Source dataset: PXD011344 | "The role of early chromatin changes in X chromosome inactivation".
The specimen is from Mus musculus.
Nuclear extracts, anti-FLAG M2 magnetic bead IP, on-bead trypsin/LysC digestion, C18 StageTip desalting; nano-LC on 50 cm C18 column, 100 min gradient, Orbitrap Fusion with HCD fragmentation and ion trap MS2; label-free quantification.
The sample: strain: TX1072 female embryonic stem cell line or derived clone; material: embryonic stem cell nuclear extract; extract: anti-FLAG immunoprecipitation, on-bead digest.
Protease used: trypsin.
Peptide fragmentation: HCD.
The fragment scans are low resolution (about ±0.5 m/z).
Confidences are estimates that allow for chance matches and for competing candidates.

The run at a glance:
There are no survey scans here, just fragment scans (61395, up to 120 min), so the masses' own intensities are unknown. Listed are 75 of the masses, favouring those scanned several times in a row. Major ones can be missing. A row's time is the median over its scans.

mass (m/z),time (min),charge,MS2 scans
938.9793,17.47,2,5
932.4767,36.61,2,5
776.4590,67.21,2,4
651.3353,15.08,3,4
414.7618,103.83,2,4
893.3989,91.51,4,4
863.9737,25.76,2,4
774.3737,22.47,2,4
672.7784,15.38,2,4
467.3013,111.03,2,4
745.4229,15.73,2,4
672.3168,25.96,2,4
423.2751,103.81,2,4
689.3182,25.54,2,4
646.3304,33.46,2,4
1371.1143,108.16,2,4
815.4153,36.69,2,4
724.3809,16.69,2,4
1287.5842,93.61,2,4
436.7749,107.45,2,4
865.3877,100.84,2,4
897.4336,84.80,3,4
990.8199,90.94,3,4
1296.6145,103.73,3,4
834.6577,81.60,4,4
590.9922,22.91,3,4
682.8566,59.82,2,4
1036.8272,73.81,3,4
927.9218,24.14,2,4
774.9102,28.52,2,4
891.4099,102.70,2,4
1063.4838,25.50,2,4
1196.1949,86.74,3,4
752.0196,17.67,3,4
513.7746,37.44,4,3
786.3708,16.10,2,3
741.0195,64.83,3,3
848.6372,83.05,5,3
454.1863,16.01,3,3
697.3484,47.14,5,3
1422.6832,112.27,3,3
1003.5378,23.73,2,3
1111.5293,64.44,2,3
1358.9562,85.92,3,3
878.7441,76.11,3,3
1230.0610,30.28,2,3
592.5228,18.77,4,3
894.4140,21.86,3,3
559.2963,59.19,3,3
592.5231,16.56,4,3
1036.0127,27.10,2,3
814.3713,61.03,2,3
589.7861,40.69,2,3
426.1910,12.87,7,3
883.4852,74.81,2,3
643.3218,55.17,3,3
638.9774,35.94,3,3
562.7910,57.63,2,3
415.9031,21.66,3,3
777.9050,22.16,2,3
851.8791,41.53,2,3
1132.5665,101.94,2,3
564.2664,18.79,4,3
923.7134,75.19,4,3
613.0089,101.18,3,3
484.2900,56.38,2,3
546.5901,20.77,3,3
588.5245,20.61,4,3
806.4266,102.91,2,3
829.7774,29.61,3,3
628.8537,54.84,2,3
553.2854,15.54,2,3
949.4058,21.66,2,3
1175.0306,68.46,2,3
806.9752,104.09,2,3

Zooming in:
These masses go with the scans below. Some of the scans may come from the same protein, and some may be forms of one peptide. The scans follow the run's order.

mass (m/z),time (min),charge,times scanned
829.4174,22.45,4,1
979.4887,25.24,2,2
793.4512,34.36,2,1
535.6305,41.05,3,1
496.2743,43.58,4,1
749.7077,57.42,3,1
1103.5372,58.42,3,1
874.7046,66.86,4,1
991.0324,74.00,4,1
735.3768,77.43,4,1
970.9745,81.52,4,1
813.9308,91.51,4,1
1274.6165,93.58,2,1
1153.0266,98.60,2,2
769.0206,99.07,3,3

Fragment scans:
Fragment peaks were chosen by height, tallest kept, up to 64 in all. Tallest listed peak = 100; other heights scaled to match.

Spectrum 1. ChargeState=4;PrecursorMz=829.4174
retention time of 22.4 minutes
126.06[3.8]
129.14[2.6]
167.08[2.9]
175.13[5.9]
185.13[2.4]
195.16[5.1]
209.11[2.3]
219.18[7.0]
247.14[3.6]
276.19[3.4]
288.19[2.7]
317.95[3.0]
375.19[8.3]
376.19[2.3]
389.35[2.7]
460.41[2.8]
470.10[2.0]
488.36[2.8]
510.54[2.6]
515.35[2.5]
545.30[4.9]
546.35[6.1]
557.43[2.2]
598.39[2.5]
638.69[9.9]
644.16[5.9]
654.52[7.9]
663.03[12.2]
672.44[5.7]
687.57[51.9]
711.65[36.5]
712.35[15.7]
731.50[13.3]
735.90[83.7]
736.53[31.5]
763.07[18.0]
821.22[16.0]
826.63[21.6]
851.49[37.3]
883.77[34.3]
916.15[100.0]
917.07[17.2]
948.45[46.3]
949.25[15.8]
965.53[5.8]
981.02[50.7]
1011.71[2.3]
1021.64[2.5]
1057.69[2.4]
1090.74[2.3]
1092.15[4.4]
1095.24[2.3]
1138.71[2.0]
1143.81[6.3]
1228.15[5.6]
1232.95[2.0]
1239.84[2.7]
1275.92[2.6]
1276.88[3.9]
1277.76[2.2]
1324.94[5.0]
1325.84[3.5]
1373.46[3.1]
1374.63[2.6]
Labelled peaks:
| m/z | ion |
|---|---|
| 175.13 | y1 +R |
| 965.53 | y18++ |
| 1095.24 | y21++ +SGD |
| 1143.81 | y22++ +P |
| 763.07 | y22+++ |
| 1324.94 | y26++ |
| 883.77 | y26+++ |
| 1373.46 | y27++ +P |
| 916.15 | y27+++ |
| 948.45 | y28+++ +P |
| 247.14 | b2 +VF |
| 375.19 | b3 +Q |
| 219.18 | a2 |
| 376.19 | b3 isotope |
Interpretation: VFQPPPPPPAPSGDGATEKERGPGGQQPPQHR via the M+1 peak (prob. 80%)

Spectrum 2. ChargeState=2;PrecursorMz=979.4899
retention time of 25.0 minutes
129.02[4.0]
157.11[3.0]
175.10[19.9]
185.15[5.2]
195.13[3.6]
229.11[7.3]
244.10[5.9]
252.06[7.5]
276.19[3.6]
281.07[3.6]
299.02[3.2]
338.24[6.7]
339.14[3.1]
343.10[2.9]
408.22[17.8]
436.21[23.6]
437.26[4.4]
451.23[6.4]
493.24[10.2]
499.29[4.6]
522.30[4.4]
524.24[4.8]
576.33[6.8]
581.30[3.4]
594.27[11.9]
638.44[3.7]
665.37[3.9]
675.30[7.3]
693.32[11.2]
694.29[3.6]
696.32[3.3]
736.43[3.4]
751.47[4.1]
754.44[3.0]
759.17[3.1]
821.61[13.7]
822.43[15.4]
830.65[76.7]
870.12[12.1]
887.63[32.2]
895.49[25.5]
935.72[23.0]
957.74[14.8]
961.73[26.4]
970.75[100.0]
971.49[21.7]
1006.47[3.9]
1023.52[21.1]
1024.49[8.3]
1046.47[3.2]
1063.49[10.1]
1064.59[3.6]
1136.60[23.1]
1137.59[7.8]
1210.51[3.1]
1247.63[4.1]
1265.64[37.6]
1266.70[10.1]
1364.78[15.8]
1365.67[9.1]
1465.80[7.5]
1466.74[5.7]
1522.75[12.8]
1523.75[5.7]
Labelled peaks:
| m/z | ion |
|---|---|
| 175.10 | y1 +R |
| 338.24 | y2 +Y |
| 451.23 | y3 +L |
| 522.30 | y4 +A |
| 751.47 | y6 +QT |
| 895.49 | y8 +GS |
| 1023.52 | y9 +Q |
| 1136.60 | y10 +L |
| 1265.64 | y11 +E |
| 1364.78 | y12 +V |
| 1465.80 | y13 +T |
| 1522.75 | y14 +G |
| 830.65 | y15++ +H |
| 887.63 | y16++ +N |
| 185.15 | b2 +SP |
| 299.02 | b3 +N |
| 436.21 | b4 +H |
| 493.24 | b5 +G |
| 594.27 | b6 +T |
| 693.32 | b7 +V |
| 822.43 | b8 +E |
| 1063.49 | b10 +LQ |
| 1006.47 | y9-NH3 |
| 1247.63 | y11-H2O |
| 821.61 | y15-H2O++ |
| 281.07 | b3-H2O |
| 576.33 | b6-H2O |
| 675.30 | b7-H2O |
| 1046.47 | b10-NH3 |
| 408.22 | a4 |
| 665.37 | a7 |
| 970.75 | parent-H2O++ |
| 437.26 | b4 isotope |
| 694.29 | b7 isotope |
| 1024.49 | y9 isotope |
| 1064.59 | b10 isotope |
| 1137.59 | y10 isotope |
| 1266.70 | y11 isotope |
| 1365.67 | y12 isotope |
| 1466.74 | y13 isotope |
| 1523.75 | y14 isotope |
Interpretation: SPNHGTVELQGSQTALYR (prob. 99%)

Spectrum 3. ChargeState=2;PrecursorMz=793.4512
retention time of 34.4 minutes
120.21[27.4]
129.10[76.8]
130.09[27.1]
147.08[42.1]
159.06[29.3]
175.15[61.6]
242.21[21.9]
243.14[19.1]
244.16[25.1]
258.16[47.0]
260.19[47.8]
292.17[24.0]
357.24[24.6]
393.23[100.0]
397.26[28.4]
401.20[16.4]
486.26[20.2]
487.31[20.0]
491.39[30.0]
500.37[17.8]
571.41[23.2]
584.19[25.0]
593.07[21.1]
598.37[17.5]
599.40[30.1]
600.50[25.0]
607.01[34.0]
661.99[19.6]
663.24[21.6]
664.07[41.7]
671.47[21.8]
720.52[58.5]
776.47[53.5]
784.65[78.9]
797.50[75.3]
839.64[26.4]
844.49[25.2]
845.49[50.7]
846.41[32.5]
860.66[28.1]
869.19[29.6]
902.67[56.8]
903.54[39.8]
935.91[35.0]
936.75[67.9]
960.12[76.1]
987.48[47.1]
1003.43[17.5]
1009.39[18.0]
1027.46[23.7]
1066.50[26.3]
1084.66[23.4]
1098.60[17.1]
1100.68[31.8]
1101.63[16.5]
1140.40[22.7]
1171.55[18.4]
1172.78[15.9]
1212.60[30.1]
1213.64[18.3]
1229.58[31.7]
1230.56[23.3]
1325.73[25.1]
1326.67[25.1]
Labelled peaks:
| m/z | ion |
|---|---|
| 147.08 | y1 +K |
| 260.19 | y2 +L |
| 397.26 | y3 +H |
| 401.20 | y6++ +YKI |
| 987.48 | y8 +GE |
| 1100.68 | y9 +I |
| 1229.58 | y10 +E |
| 244.16 | b2 +KD |
| 357.24 | b3 +L |
| 486.26 | b4 +E |
| 599.40 | b5 +I |
| 393.23 | b7++ +GE |
| 664.07 | b11++ |
| 129.10 | y1-H2O |
| 242.21 | y2-H2O |
| 1325.73 | y11-NH3 |
| 1171.55 | b10-H2O |
| 571.41 | a5 |
| 720.52 | b12++ or y12-H2O++ |
| 784.65 | parent-H2O++ |
| 1101.63 | y9 isotope |
| 1230.56 | y10 isotope |
Interpretation: KDLEIGEYKIHLK (prob. 99%)

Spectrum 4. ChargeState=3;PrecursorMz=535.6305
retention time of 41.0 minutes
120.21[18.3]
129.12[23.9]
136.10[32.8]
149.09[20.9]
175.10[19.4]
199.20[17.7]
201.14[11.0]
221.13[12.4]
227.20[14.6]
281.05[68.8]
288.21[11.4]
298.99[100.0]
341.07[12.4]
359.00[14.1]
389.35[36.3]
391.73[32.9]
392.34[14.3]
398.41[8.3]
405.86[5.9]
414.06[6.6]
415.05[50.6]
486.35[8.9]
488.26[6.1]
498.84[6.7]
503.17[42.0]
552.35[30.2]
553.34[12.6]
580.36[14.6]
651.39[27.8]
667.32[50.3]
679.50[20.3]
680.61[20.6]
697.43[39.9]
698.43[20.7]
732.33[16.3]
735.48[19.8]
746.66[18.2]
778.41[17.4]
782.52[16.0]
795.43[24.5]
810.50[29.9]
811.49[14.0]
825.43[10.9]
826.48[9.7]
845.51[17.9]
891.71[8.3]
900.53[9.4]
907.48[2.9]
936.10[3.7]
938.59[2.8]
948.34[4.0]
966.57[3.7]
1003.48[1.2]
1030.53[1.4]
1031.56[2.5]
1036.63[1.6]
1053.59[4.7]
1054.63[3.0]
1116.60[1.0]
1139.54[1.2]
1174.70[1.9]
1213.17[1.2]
Labelled peaks:
| m/z | ion |
|---|---|
| 175.10 | y1 +R |
| 288.21 | y2 +I |
| 389.35 | y3 +T |
| 552.35 | y4 +Y |
| 667.32 | y5 +D |
| 795.43 | y6 +Q |
| 746.66 | y12++ |
| 697.43 | b6 |
| 810.50 | b7 +L |
| 405.86 | b7++ |
| 938.59 | b8 +Q |
| 1053.59 | b9 +D |
| 778.41 | y6-NH3 |
| 398.41 | y6++ or b3 |
| 136.10 | immonium Y |
| 553.34 | y4 isotope |
| 698.43 | b6 isotope |
| 811.49 | b7 isotope |
| 1054.63 | b9 isotope |
Interpretation: LQRIEGLQDYTIR (prob. 99%)

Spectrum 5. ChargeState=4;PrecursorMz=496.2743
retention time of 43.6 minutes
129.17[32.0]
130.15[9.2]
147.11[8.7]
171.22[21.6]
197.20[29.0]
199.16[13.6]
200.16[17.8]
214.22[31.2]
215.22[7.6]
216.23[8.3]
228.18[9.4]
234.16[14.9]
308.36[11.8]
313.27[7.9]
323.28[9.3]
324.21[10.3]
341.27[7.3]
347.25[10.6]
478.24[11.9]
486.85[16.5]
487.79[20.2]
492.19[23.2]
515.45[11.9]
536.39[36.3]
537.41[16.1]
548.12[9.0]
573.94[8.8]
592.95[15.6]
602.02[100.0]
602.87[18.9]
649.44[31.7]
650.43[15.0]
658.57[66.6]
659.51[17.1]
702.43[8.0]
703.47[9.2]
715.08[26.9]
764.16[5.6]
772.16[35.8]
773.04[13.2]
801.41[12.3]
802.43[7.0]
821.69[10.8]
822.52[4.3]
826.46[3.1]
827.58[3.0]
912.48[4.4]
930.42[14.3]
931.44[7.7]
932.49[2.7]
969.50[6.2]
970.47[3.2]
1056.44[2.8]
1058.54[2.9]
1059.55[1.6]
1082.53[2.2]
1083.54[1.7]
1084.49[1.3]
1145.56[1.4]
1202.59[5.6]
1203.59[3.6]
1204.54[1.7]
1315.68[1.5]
Labelled peaks:
| m/z | ion |
|---|---|
| 147.11 | y1 +K |
| 234.16 | y2 +S |
| 347.25 | y3 +L |
| 478.24 | y4 +M |
| 308.36 | y5++ +H |
| 801.41 | y7 +GE |
| 930.42 | y8 +E |
| 1058.54 | y9 +K |
| 1145.56 | y10 +S |
| 1202.59 | y11 +G |
| 602.02 | y11++ |
| 1315.68 | y12 +L |
| 658.57 | y12++ |
| 715.08 | y13++ +L |
| 772.16 | y14++ +N |
| 821.69 | y15++ +V |
| 548.12 | y15+++ |
| 341.27 | b3 +QIV |
| 171.22 | b3++ |
| 129.17 | y1-H2O |
| 216.23 | y2-H2O |
| 912.48 | y8-H2O |
| 592.95 | y11-H2O++ |
| 323.28 | b3-H2O |
| 324.21 | b3-NH3 |
| 536.39 | b5-H2O |
| 214.22 | a2 |
| 313.27 | a3 |
| 649.44 | b6-H2O or y12-H2O++ |
| 537.41 | b5-H2O isotope |
| 802.43 | y7 isotope |
| 931.44 | y8 isotope |
| 1059.55 | y9 isotope |
| 1203.59 | y11 isotope |
Interpretation: QIVVNLLGSKEGEHMLSK (prob. 99%)

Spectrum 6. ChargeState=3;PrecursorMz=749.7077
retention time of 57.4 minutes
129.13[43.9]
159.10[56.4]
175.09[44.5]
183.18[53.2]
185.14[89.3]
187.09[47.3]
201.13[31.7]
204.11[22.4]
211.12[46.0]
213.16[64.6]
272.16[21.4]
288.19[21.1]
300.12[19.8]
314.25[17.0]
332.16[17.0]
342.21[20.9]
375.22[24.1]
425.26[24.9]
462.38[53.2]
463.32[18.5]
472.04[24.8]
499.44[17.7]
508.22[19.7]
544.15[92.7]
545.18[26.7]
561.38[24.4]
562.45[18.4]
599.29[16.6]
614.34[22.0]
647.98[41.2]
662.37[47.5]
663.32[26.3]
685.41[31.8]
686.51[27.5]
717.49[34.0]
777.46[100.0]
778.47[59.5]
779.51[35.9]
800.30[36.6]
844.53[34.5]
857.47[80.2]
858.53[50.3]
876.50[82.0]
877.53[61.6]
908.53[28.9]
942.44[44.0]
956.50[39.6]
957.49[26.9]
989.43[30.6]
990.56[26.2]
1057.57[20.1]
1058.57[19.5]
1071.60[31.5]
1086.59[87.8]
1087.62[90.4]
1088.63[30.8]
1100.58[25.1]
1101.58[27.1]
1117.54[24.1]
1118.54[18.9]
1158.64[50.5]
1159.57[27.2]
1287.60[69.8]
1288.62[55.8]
Labelled peaks:
| m/z | ion |
|---|---|
| 175.09 | y1 +R |
| 288.19 | y2 +I |
| 375.22 | y3 +S |
| 462.38 | y4 +S |
| 561.38 | y5 +V |
| 662.37 | y6 +T |
| 332.16 | y6++ |
| 777.46 | y7 +D |
| 876.50 | y8 +V |
| 989.43 | y9 +L |
| 1086.59 | y10 +P |
| 544.15 | y10++ |
| 187.09 | b2 +SV |
| 614.34 | b6 |
| 599.29 | y11-H2O++ |
| 159.10 | a2 |
| 508.22 | b10-H2O++ or b10-NH3++ |
| 463.32 | y4 isotope |
| 663.32 | y6 isotope |
| 778.47 | y7 isotope |
Interpretation: SVNGQQSTETEPLVDTVSSIR (prob. 99%)

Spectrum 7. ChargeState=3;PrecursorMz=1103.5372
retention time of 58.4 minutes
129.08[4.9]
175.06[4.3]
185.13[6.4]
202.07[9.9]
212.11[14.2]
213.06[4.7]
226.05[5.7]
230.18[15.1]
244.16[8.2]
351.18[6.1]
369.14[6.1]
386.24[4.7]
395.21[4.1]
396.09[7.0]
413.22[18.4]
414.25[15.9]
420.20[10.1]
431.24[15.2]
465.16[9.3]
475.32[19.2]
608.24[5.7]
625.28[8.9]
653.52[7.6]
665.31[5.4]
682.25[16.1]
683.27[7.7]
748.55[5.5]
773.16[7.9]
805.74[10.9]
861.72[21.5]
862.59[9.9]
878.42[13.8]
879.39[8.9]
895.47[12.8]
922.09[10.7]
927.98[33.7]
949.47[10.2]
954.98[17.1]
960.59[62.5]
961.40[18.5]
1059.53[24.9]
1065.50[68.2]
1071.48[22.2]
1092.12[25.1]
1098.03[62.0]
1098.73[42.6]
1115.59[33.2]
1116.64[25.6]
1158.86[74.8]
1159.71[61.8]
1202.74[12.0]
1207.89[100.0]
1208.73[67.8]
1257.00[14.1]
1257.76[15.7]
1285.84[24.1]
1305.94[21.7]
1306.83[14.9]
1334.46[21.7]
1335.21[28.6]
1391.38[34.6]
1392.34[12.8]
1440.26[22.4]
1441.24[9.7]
Labelled peaks: no ion series assigned
Interpretation: unassigned

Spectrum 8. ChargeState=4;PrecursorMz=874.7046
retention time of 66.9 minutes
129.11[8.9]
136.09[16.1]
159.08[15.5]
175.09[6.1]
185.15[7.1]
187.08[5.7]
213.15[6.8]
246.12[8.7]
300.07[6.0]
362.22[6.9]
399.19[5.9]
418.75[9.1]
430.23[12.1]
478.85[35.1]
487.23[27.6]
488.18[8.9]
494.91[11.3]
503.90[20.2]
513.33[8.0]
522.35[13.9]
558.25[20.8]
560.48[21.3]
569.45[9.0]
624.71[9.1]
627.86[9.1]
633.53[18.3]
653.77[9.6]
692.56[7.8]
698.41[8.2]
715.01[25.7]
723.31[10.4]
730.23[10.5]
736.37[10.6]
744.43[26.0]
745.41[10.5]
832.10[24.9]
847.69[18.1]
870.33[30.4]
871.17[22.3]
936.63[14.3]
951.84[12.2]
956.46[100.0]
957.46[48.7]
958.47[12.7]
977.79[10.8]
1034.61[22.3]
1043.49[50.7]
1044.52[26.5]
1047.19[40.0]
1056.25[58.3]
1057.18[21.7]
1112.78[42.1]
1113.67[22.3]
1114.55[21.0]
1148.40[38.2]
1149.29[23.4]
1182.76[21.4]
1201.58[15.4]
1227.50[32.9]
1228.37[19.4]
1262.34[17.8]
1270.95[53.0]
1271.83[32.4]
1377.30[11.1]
Labelled peaks:
| m/z | ion |
|---|---|
| 175.09 | y1 +R |
| 430.23 | y4 +PGT |
| 487.23 | y5 +G |
| 558.25 | y6 +A |
| 744.43 | y7 +W |
| 956.46 | y9 +PD |
| 478.85 | y9++ |
| 1043.49 | y10 +S |
| 522.35 | y10++ |
| 1114.55 | y11 +A |
| 1201.58 | y12 +S |
| 1034.61 | y21++ |
| 723.31 | b7 |
| 362.22 | b7++ |
| 418.75 | b8++ +L |
| 569.45 | b11++ +STL |
| 633.53 | b12++ +Q |
| 715.01 | b13++ +Y |
| 1056.25 | b20++ |
| 1112.78 | b21++ +L |
| 1148.40 | b22++ +A |
| 1227.50 | b24++ +SA |
| 1270.95 | b25++ +S |
| 847.69 | b25+++ |
| 1047.19 | b20-H2O++ |
| 1182.76 | b23-H2O++ |
| 870.33 | parent-H2O++++ |
| 136.09 | immonium Y |
| 159.08 | immonium W |
| 488.18 | y5 isotope |
| 745.41 | y7 isotope |
| 957.46 | y9 isotope |
| 1044.52 | y10 isotope |
Interpretation: GRTPPTLLSTLQYPRPSSGTLASASPDWAGPGTR (prob. 90%)

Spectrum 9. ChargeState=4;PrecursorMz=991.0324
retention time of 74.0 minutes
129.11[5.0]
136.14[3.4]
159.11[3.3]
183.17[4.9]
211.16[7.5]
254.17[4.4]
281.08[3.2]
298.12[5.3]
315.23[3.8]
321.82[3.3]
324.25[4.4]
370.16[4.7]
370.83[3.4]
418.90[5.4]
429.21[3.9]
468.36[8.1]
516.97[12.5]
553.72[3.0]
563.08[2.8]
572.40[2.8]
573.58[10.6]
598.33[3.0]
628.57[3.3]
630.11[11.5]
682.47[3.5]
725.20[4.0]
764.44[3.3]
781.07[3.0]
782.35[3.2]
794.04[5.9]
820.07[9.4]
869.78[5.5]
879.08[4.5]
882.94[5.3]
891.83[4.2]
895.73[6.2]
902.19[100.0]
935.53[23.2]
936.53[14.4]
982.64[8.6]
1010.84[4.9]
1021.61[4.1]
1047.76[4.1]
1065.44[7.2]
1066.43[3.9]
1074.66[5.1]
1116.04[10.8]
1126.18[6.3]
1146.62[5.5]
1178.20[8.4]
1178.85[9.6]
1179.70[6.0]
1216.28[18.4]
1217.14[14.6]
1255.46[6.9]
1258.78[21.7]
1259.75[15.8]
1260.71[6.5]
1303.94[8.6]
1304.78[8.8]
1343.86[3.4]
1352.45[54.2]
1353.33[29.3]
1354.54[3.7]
Labelled peaks:
| m/z | ion |
|---|---|
| 1065.44 | y9 |
| 1255.46 | y25++ |
| 1303.94 | y26++ +P |
| 1352.45 | y27++ +P |
| 902.19 | y27+++ |
| 254.17 | b2 +RP |
| 321.82 | b6++ |
| 370.16 | b7++ +P |
| 418.90 | b8++ +P |
| 935.53 | b9 +V |
| 468.36 | b9++ |
| 516.97 | b10++ +P |
| 573.58 | b11++ +L |
| 1258.78 | b12 +L |
| 630.11 | b12++ |
| 129.11 | a1 |
| 936.53 | b9 isotope |
| 1066.43 | y9 isotope |
| 1259.75 | b12 isotope |
Interpretation: RPPPPPPPVPLLPPGTTSSAGPSTTLPSKAPSTLDFTER (prob. 90%)

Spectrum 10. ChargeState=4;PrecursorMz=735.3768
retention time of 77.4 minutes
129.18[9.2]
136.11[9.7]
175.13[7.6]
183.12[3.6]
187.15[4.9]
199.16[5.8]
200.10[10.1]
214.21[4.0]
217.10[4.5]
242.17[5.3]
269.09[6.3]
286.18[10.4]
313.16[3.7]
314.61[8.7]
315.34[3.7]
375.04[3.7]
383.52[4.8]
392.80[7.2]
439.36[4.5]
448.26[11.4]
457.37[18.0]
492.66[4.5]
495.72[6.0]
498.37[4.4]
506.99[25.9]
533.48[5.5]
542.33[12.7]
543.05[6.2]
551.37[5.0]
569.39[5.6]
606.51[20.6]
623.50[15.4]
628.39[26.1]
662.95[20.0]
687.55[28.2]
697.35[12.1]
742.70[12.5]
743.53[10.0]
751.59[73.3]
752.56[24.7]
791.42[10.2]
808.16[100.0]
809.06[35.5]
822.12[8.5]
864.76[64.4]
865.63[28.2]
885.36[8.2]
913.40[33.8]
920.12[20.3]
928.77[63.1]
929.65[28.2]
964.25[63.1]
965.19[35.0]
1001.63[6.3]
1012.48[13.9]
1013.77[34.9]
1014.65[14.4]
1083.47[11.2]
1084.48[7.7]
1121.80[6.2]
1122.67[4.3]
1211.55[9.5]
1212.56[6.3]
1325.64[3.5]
Labelled peaks:
| m/z | ion |
|---|---|
| 175.13 | y1 +R |
| 623.50 | y9++ |
| 687.55 | y10++ +Q |
| 751.59 | y11++ +Q |
| 808.16 | y12++ +I |
| 864.76 | y13++ +L |
| 928.77 | y14++ +Q |
| 964.25 | y15++ +A |
| 1013.77 | y16++ +V |
| 1121.80 | y18++ +SE |
| 286.18 | b2 +ER |
| 569.39 | b5 +PGE |
| 697.35 | b6 +Q |
| 392.80 | b7++ +S |
| 913.40 | b8 +E |
| 457.37 | b8++ |
| 1012.48 | b9 +V |
| 506.99 | b9++ |
| 1083.47 | b10 +A |
| 542.33 | b10++ |
| 1211.55 | b11 +Q |
| 606.51 | b11++ |
| 662.95 | b12++ +L |
| 628.39 | y4-NH3 |
| 269.09 | b2-NH3 |
| 551.37 | b5-H2O |
| 1084.48 | b10 isotope |
| 1212.56 | b11 isotope |
Interpretation: ERPGEQSEVAQLIQQTLEQERWQR (prob. 99%)

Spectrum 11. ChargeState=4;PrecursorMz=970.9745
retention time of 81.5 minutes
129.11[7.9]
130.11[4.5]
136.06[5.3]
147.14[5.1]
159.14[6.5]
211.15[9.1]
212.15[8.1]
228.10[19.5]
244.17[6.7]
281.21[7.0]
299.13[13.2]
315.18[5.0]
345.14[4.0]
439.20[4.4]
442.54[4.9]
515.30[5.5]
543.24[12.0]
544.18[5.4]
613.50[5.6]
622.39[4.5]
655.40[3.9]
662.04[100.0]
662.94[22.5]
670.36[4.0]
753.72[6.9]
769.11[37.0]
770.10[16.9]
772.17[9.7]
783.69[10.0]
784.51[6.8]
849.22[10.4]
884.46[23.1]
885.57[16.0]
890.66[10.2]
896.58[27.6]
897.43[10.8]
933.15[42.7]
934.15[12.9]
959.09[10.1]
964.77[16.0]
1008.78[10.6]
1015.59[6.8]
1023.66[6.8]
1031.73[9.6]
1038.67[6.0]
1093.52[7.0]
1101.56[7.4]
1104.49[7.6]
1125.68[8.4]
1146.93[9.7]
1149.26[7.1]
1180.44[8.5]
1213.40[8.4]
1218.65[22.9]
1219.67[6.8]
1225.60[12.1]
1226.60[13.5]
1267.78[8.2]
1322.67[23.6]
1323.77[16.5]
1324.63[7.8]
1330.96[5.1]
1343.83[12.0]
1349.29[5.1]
Labelled peaks:
| m/z | ion |
|---|---|
| 147.14 | y1 +K |
| 884.46 | y8 |
| 1015.59 | y9 +M |
| 1225.60 | y11 +PL |
| 613.50 | y11++ |
| 1322.67 | y12 +P |
| 662.04 | y12++ |
| 933.15 | y17++ |
| 622.39 | y17+++ |
| 655.40 | y18+++ +V |
| 1267.78 | y23++ |
| 1146.93 | y31+++ |
| 1218.65 | y33+++ +SQ |
| 228.10 | b2 +VQ |
| 315.18 | b3 +S |
| 959.09 | b17++ |
| 1008.78 | b18++ +V |
| 129.11 | y1-H2O |
| 211.15 | b2-NH3 |
| 159.14 | immonium W |
| 885.57 | y8 isotope |
| 1323.77 | y12 isotope |
Interpretation: VQSQESEATSWLSKEEPVPNSPFPPLMPLSHDTSK via the M+1 peak (prob. 80%); alternatively VQSQESEATSWLSKEEPVPN[Deamidated]SPFPPLMPLSHDTSK (prob. 5%)
Deamidation and a 13C precursor both add about 1 Da.

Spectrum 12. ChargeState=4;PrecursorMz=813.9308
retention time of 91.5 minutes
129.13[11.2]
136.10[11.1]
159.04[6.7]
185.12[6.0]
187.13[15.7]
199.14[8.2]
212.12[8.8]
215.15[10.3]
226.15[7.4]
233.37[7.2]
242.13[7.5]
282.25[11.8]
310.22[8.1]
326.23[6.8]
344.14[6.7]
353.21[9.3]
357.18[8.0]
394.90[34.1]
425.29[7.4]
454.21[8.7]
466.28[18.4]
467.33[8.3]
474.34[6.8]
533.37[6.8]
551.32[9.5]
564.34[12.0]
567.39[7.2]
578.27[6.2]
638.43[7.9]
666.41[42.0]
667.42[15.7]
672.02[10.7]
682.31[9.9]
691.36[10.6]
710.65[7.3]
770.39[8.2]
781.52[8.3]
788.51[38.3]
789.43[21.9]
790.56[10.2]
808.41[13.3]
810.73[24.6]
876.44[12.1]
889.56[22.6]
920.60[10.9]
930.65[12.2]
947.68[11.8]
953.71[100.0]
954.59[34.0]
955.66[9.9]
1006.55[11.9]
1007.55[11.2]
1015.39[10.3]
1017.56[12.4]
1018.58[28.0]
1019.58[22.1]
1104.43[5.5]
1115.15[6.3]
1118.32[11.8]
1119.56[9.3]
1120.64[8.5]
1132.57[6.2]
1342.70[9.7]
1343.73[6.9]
Labelled peaks:
| m/z | ion |
|---|---|
| 185.12 | y3++ +PPR |
| 466.28 | y4 +P |
| 691.36 | y6 +PQ |
| 788.51 | y7 +P |
| 394.90 | y7++ |
| 889.56 | y8 +T |
| 1342.70 | y12 |
| 672.02 | y12++ |
| 953.71 | y18++ |
| 242.13 | b2 +LQ |
| 357.18 | b3 +D |
| 454.21 | b4 +P |
| 567.39 | b5 +L |
| 666.41 | b6 +V |
| 876.44 | b8 +PI |
| 947.68 | b9 +A |
| 474.34 | b9++ |
| 770.39 | y7-H2O |
| 930.65 | b9-NH3 |
| 638.43 | a6 |
| 1018.58 | y9 or b10 |
| 1118.32 | b22++ or y21++ |
| 667.42 | b6 isotope |
| 789.43 | y7 isotope |
Interpretation: LQDPLVPIAAPTMPPSGPQPNLETPPQPPPR (prob. 99%)

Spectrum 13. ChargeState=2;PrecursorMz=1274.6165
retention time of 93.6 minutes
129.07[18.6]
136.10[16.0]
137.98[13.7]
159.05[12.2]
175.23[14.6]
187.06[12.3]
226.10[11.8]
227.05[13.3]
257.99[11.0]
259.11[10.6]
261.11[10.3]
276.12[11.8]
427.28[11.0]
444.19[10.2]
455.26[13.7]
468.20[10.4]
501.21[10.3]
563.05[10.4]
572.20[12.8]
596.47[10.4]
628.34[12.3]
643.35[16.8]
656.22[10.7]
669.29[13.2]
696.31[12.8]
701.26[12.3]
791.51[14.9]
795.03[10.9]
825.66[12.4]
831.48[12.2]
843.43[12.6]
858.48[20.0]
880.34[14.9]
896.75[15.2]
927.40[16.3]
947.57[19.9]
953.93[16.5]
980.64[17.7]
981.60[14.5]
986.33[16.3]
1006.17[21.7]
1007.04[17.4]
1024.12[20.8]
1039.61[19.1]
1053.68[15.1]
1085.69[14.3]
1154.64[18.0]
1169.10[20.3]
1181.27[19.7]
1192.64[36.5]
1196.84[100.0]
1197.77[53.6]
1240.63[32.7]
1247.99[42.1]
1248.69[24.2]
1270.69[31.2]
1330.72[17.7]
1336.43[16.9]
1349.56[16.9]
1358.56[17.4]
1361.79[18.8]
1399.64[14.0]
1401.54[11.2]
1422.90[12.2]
Labelled peaks: no ion series assigned
Interpretation: no peptide assigned

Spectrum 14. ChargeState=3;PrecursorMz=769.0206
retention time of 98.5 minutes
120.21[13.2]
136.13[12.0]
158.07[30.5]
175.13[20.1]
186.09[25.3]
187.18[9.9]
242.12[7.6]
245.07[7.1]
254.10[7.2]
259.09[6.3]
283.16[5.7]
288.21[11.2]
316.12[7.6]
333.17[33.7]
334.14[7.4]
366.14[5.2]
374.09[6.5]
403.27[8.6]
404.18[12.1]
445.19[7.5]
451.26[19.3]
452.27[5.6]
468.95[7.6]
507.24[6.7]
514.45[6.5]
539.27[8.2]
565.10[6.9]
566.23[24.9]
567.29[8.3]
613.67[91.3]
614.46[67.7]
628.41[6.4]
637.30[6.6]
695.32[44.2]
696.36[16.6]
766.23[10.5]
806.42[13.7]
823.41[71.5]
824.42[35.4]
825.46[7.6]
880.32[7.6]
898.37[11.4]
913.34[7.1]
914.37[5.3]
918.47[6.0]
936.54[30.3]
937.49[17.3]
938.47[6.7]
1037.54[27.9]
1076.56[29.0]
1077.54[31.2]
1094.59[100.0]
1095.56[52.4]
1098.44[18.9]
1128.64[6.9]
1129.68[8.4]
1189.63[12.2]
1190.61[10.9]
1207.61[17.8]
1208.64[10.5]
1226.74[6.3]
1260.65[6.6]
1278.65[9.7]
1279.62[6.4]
Labelled peaks:
| m/z | ion |
|---|---|
| 175.13 | y1 +R |
| 288.21 | y2 +L |
| 451.26 | y3 +Y |
| 566.23 | y4 +D |
| 695.32 | y5 +E |
| 823.41 | y6 +Q |
| 936.54 | y7 +I |
| 468.95 | y7++ |
| 1037.54 | y8 +T |
| 1094.59 | y9 +G |
| 1207.61 | y10 +I |
| 1278.65 | y11 +A |
| 186.09 | b2 +NA |
| 333.17 | b3 +F |
| 404.18 | b4 +A |
| 507.24 | b5 +C |
| 254.10 | b5++ |
| 898.37 | b8 +FDE |
| 1098.44 | b10 +EA |
| 918.47 | y7-H2O |
| 1076.56 | y9-H2O |
| 1077.54 | y9-NH3 |
| 1189.63 | y10-H2O |
| 1260.65 | y11-H2O |
| 316.12 | b3-NH3 |
| 637.30 | b6-NH3 |
| 880.32 | b8-H2O |
| 158.07 | a2 |
| 120.21 | immonium F |
| 136.13 | immonium Y |
| 452.27 | y3 isotope |
| 567.29 | y4 isotope |
| 696.36 | y5 isotope |
| 824.42 | y6 isotope |
| 937.49 | y7 isotope |
| 1095.56 | y9 isotope |
| 1190.61 | y10-H2O isotope |
| 1208.64 | y10 isotope |
| 1279.62 | y11 isotope |
Interpretation: NAFACFDEEAIGTIQEDYLR (prob. 99%)

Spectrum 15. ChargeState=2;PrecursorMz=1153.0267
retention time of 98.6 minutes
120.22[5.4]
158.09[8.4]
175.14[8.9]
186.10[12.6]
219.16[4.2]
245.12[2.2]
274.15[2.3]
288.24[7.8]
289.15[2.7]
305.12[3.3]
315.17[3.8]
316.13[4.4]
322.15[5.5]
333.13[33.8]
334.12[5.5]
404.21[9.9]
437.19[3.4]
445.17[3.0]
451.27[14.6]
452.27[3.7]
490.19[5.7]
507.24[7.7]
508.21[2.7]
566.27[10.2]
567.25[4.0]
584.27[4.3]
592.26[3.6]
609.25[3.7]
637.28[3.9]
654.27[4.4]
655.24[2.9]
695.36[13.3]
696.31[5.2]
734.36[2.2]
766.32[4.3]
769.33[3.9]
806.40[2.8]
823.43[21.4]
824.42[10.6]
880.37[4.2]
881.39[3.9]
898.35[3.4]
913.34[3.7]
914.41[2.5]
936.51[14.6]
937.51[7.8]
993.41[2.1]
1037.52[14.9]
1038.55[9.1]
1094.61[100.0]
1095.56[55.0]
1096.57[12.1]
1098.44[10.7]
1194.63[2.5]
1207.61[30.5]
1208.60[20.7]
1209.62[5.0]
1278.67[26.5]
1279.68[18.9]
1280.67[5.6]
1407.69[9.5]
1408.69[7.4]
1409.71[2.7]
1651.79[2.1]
The same neutral mass as scan 14, at another charge and at about the same time. Shared peaks include scan 14's y4, y5, y6, y7, y8, y9, y10 and y11.
Labelled peaks:
| m/z | ion |
|---|---|
| 175.14 | y1 +R |
| 288.24 | y2 +L |
| 451.27 | y3 +Y |
| 566.27 | y4 +D |
| 695.36 | y5 +E |
| 823.43 | y6 +Q |
| 936.51 | y7 +I |
| 1037.52 | y8 +T |
| 1094.61 | y9 +G |
| 1207.61 | y10 +I |
| 1278.67 | y11 +A |
| 1407.69 | y12 +E |
| 1651.79 | y14 +DE |
| 186.10 | b2 +NA |
| 333.13 | b3 +F |
| 404.21 | b4 +A |
| 507.24 | b5 +C |
| 654.27 | b6 +F |
| 769.33 | b7 +D |
| 898.35 | b8 +E |
| 1098.44 | b10 +EA |
| 806.40 | y6-NH3 |
| 315.17 | b3-H2O |
| 316.13 | b3-NH3 |
| 490.19 | b5-NH3 |
| 637.28 | b6-NH3 |
| 880.37 | b8-H2O |
| 1194.63 | b11-NH3 |
| 305.12 | a3 |
| 158.09 | a2 or y1-NH3 |
| 120.22 | immonium F |
| 452.27 | y3 isotope |
| 508.21 | b5 isotope |
| 567.25 | y4 isotope |
| 696.31 | y5 isotope |
| 824.42 | y6 isotope |
| 937.51 | y7 isotope |
| 1038.55 | y8 isotope |
| 1095.56 | y9 isotope |
| 1208.60 | y10 isotope |
| 1279.68 | y11 isotope |
| 1408.69 | y12 isotope |
Interpretation: NAFACFDEEAIGTIQEDYLR (prob. 99%)

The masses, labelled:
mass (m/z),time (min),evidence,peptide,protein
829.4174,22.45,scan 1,VFQPPPPPPAPSGDGATEKERGPGGQQPPQHR via the M+1 peak (uncertain),"Ppp1r9b, if the peptide is right"
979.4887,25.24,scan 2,SPNHGTVELQGSQTALYR,Pkp4
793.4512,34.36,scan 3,KDLEIGEYKIHLK,Cdh1
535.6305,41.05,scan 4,LQRIEGLQDYTIR,LOC72520 protein (Q811J2)
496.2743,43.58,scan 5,QIVVNLLGSKEGEHMLSK,Synj1
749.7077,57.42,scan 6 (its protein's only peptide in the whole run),SVNGQQSTETEPLVDTVSSIR,Terf1 (rests on one peptide)
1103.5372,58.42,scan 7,unassigned,-
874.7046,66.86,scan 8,GRTPPTLLSTLQYPRPSSGTLASASPDWAGPGTR,Dab2ip
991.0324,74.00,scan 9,RPPPPPPPVPLLPPGTTSSAGPSTTLPSKAPSTLDFTER,Synj1
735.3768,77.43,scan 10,ERPGEQSEVAQLIQQTLEQERWQR,Ppp1r9b
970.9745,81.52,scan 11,VQSQESEATSWLSKEEPVPNSPFPPLMPLSHDTSK via the M+1 peak (uncertain),Synj1
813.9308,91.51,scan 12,LQDPLVPIAAPTMPPSGPQPNLETPPQPPPR,Synj1
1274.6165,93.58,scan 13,unassigned,-
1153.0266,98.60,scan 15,NAFACFDEEAIGTIQEDYLR,a variant or close relative of Myl12b
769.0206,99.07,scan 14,NAFACFDEEAIGTIQEDYLR,a variant or close relative of Myl12b

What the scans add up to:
- Scans 5, 9, 11 and 12: 4 peptides of Synaptojanin-1 (Synj1, Q8CHC4). These scans cover residues 296-313, 1257-1287, 1425-1459 and 1536-1574 of its 1574 residues.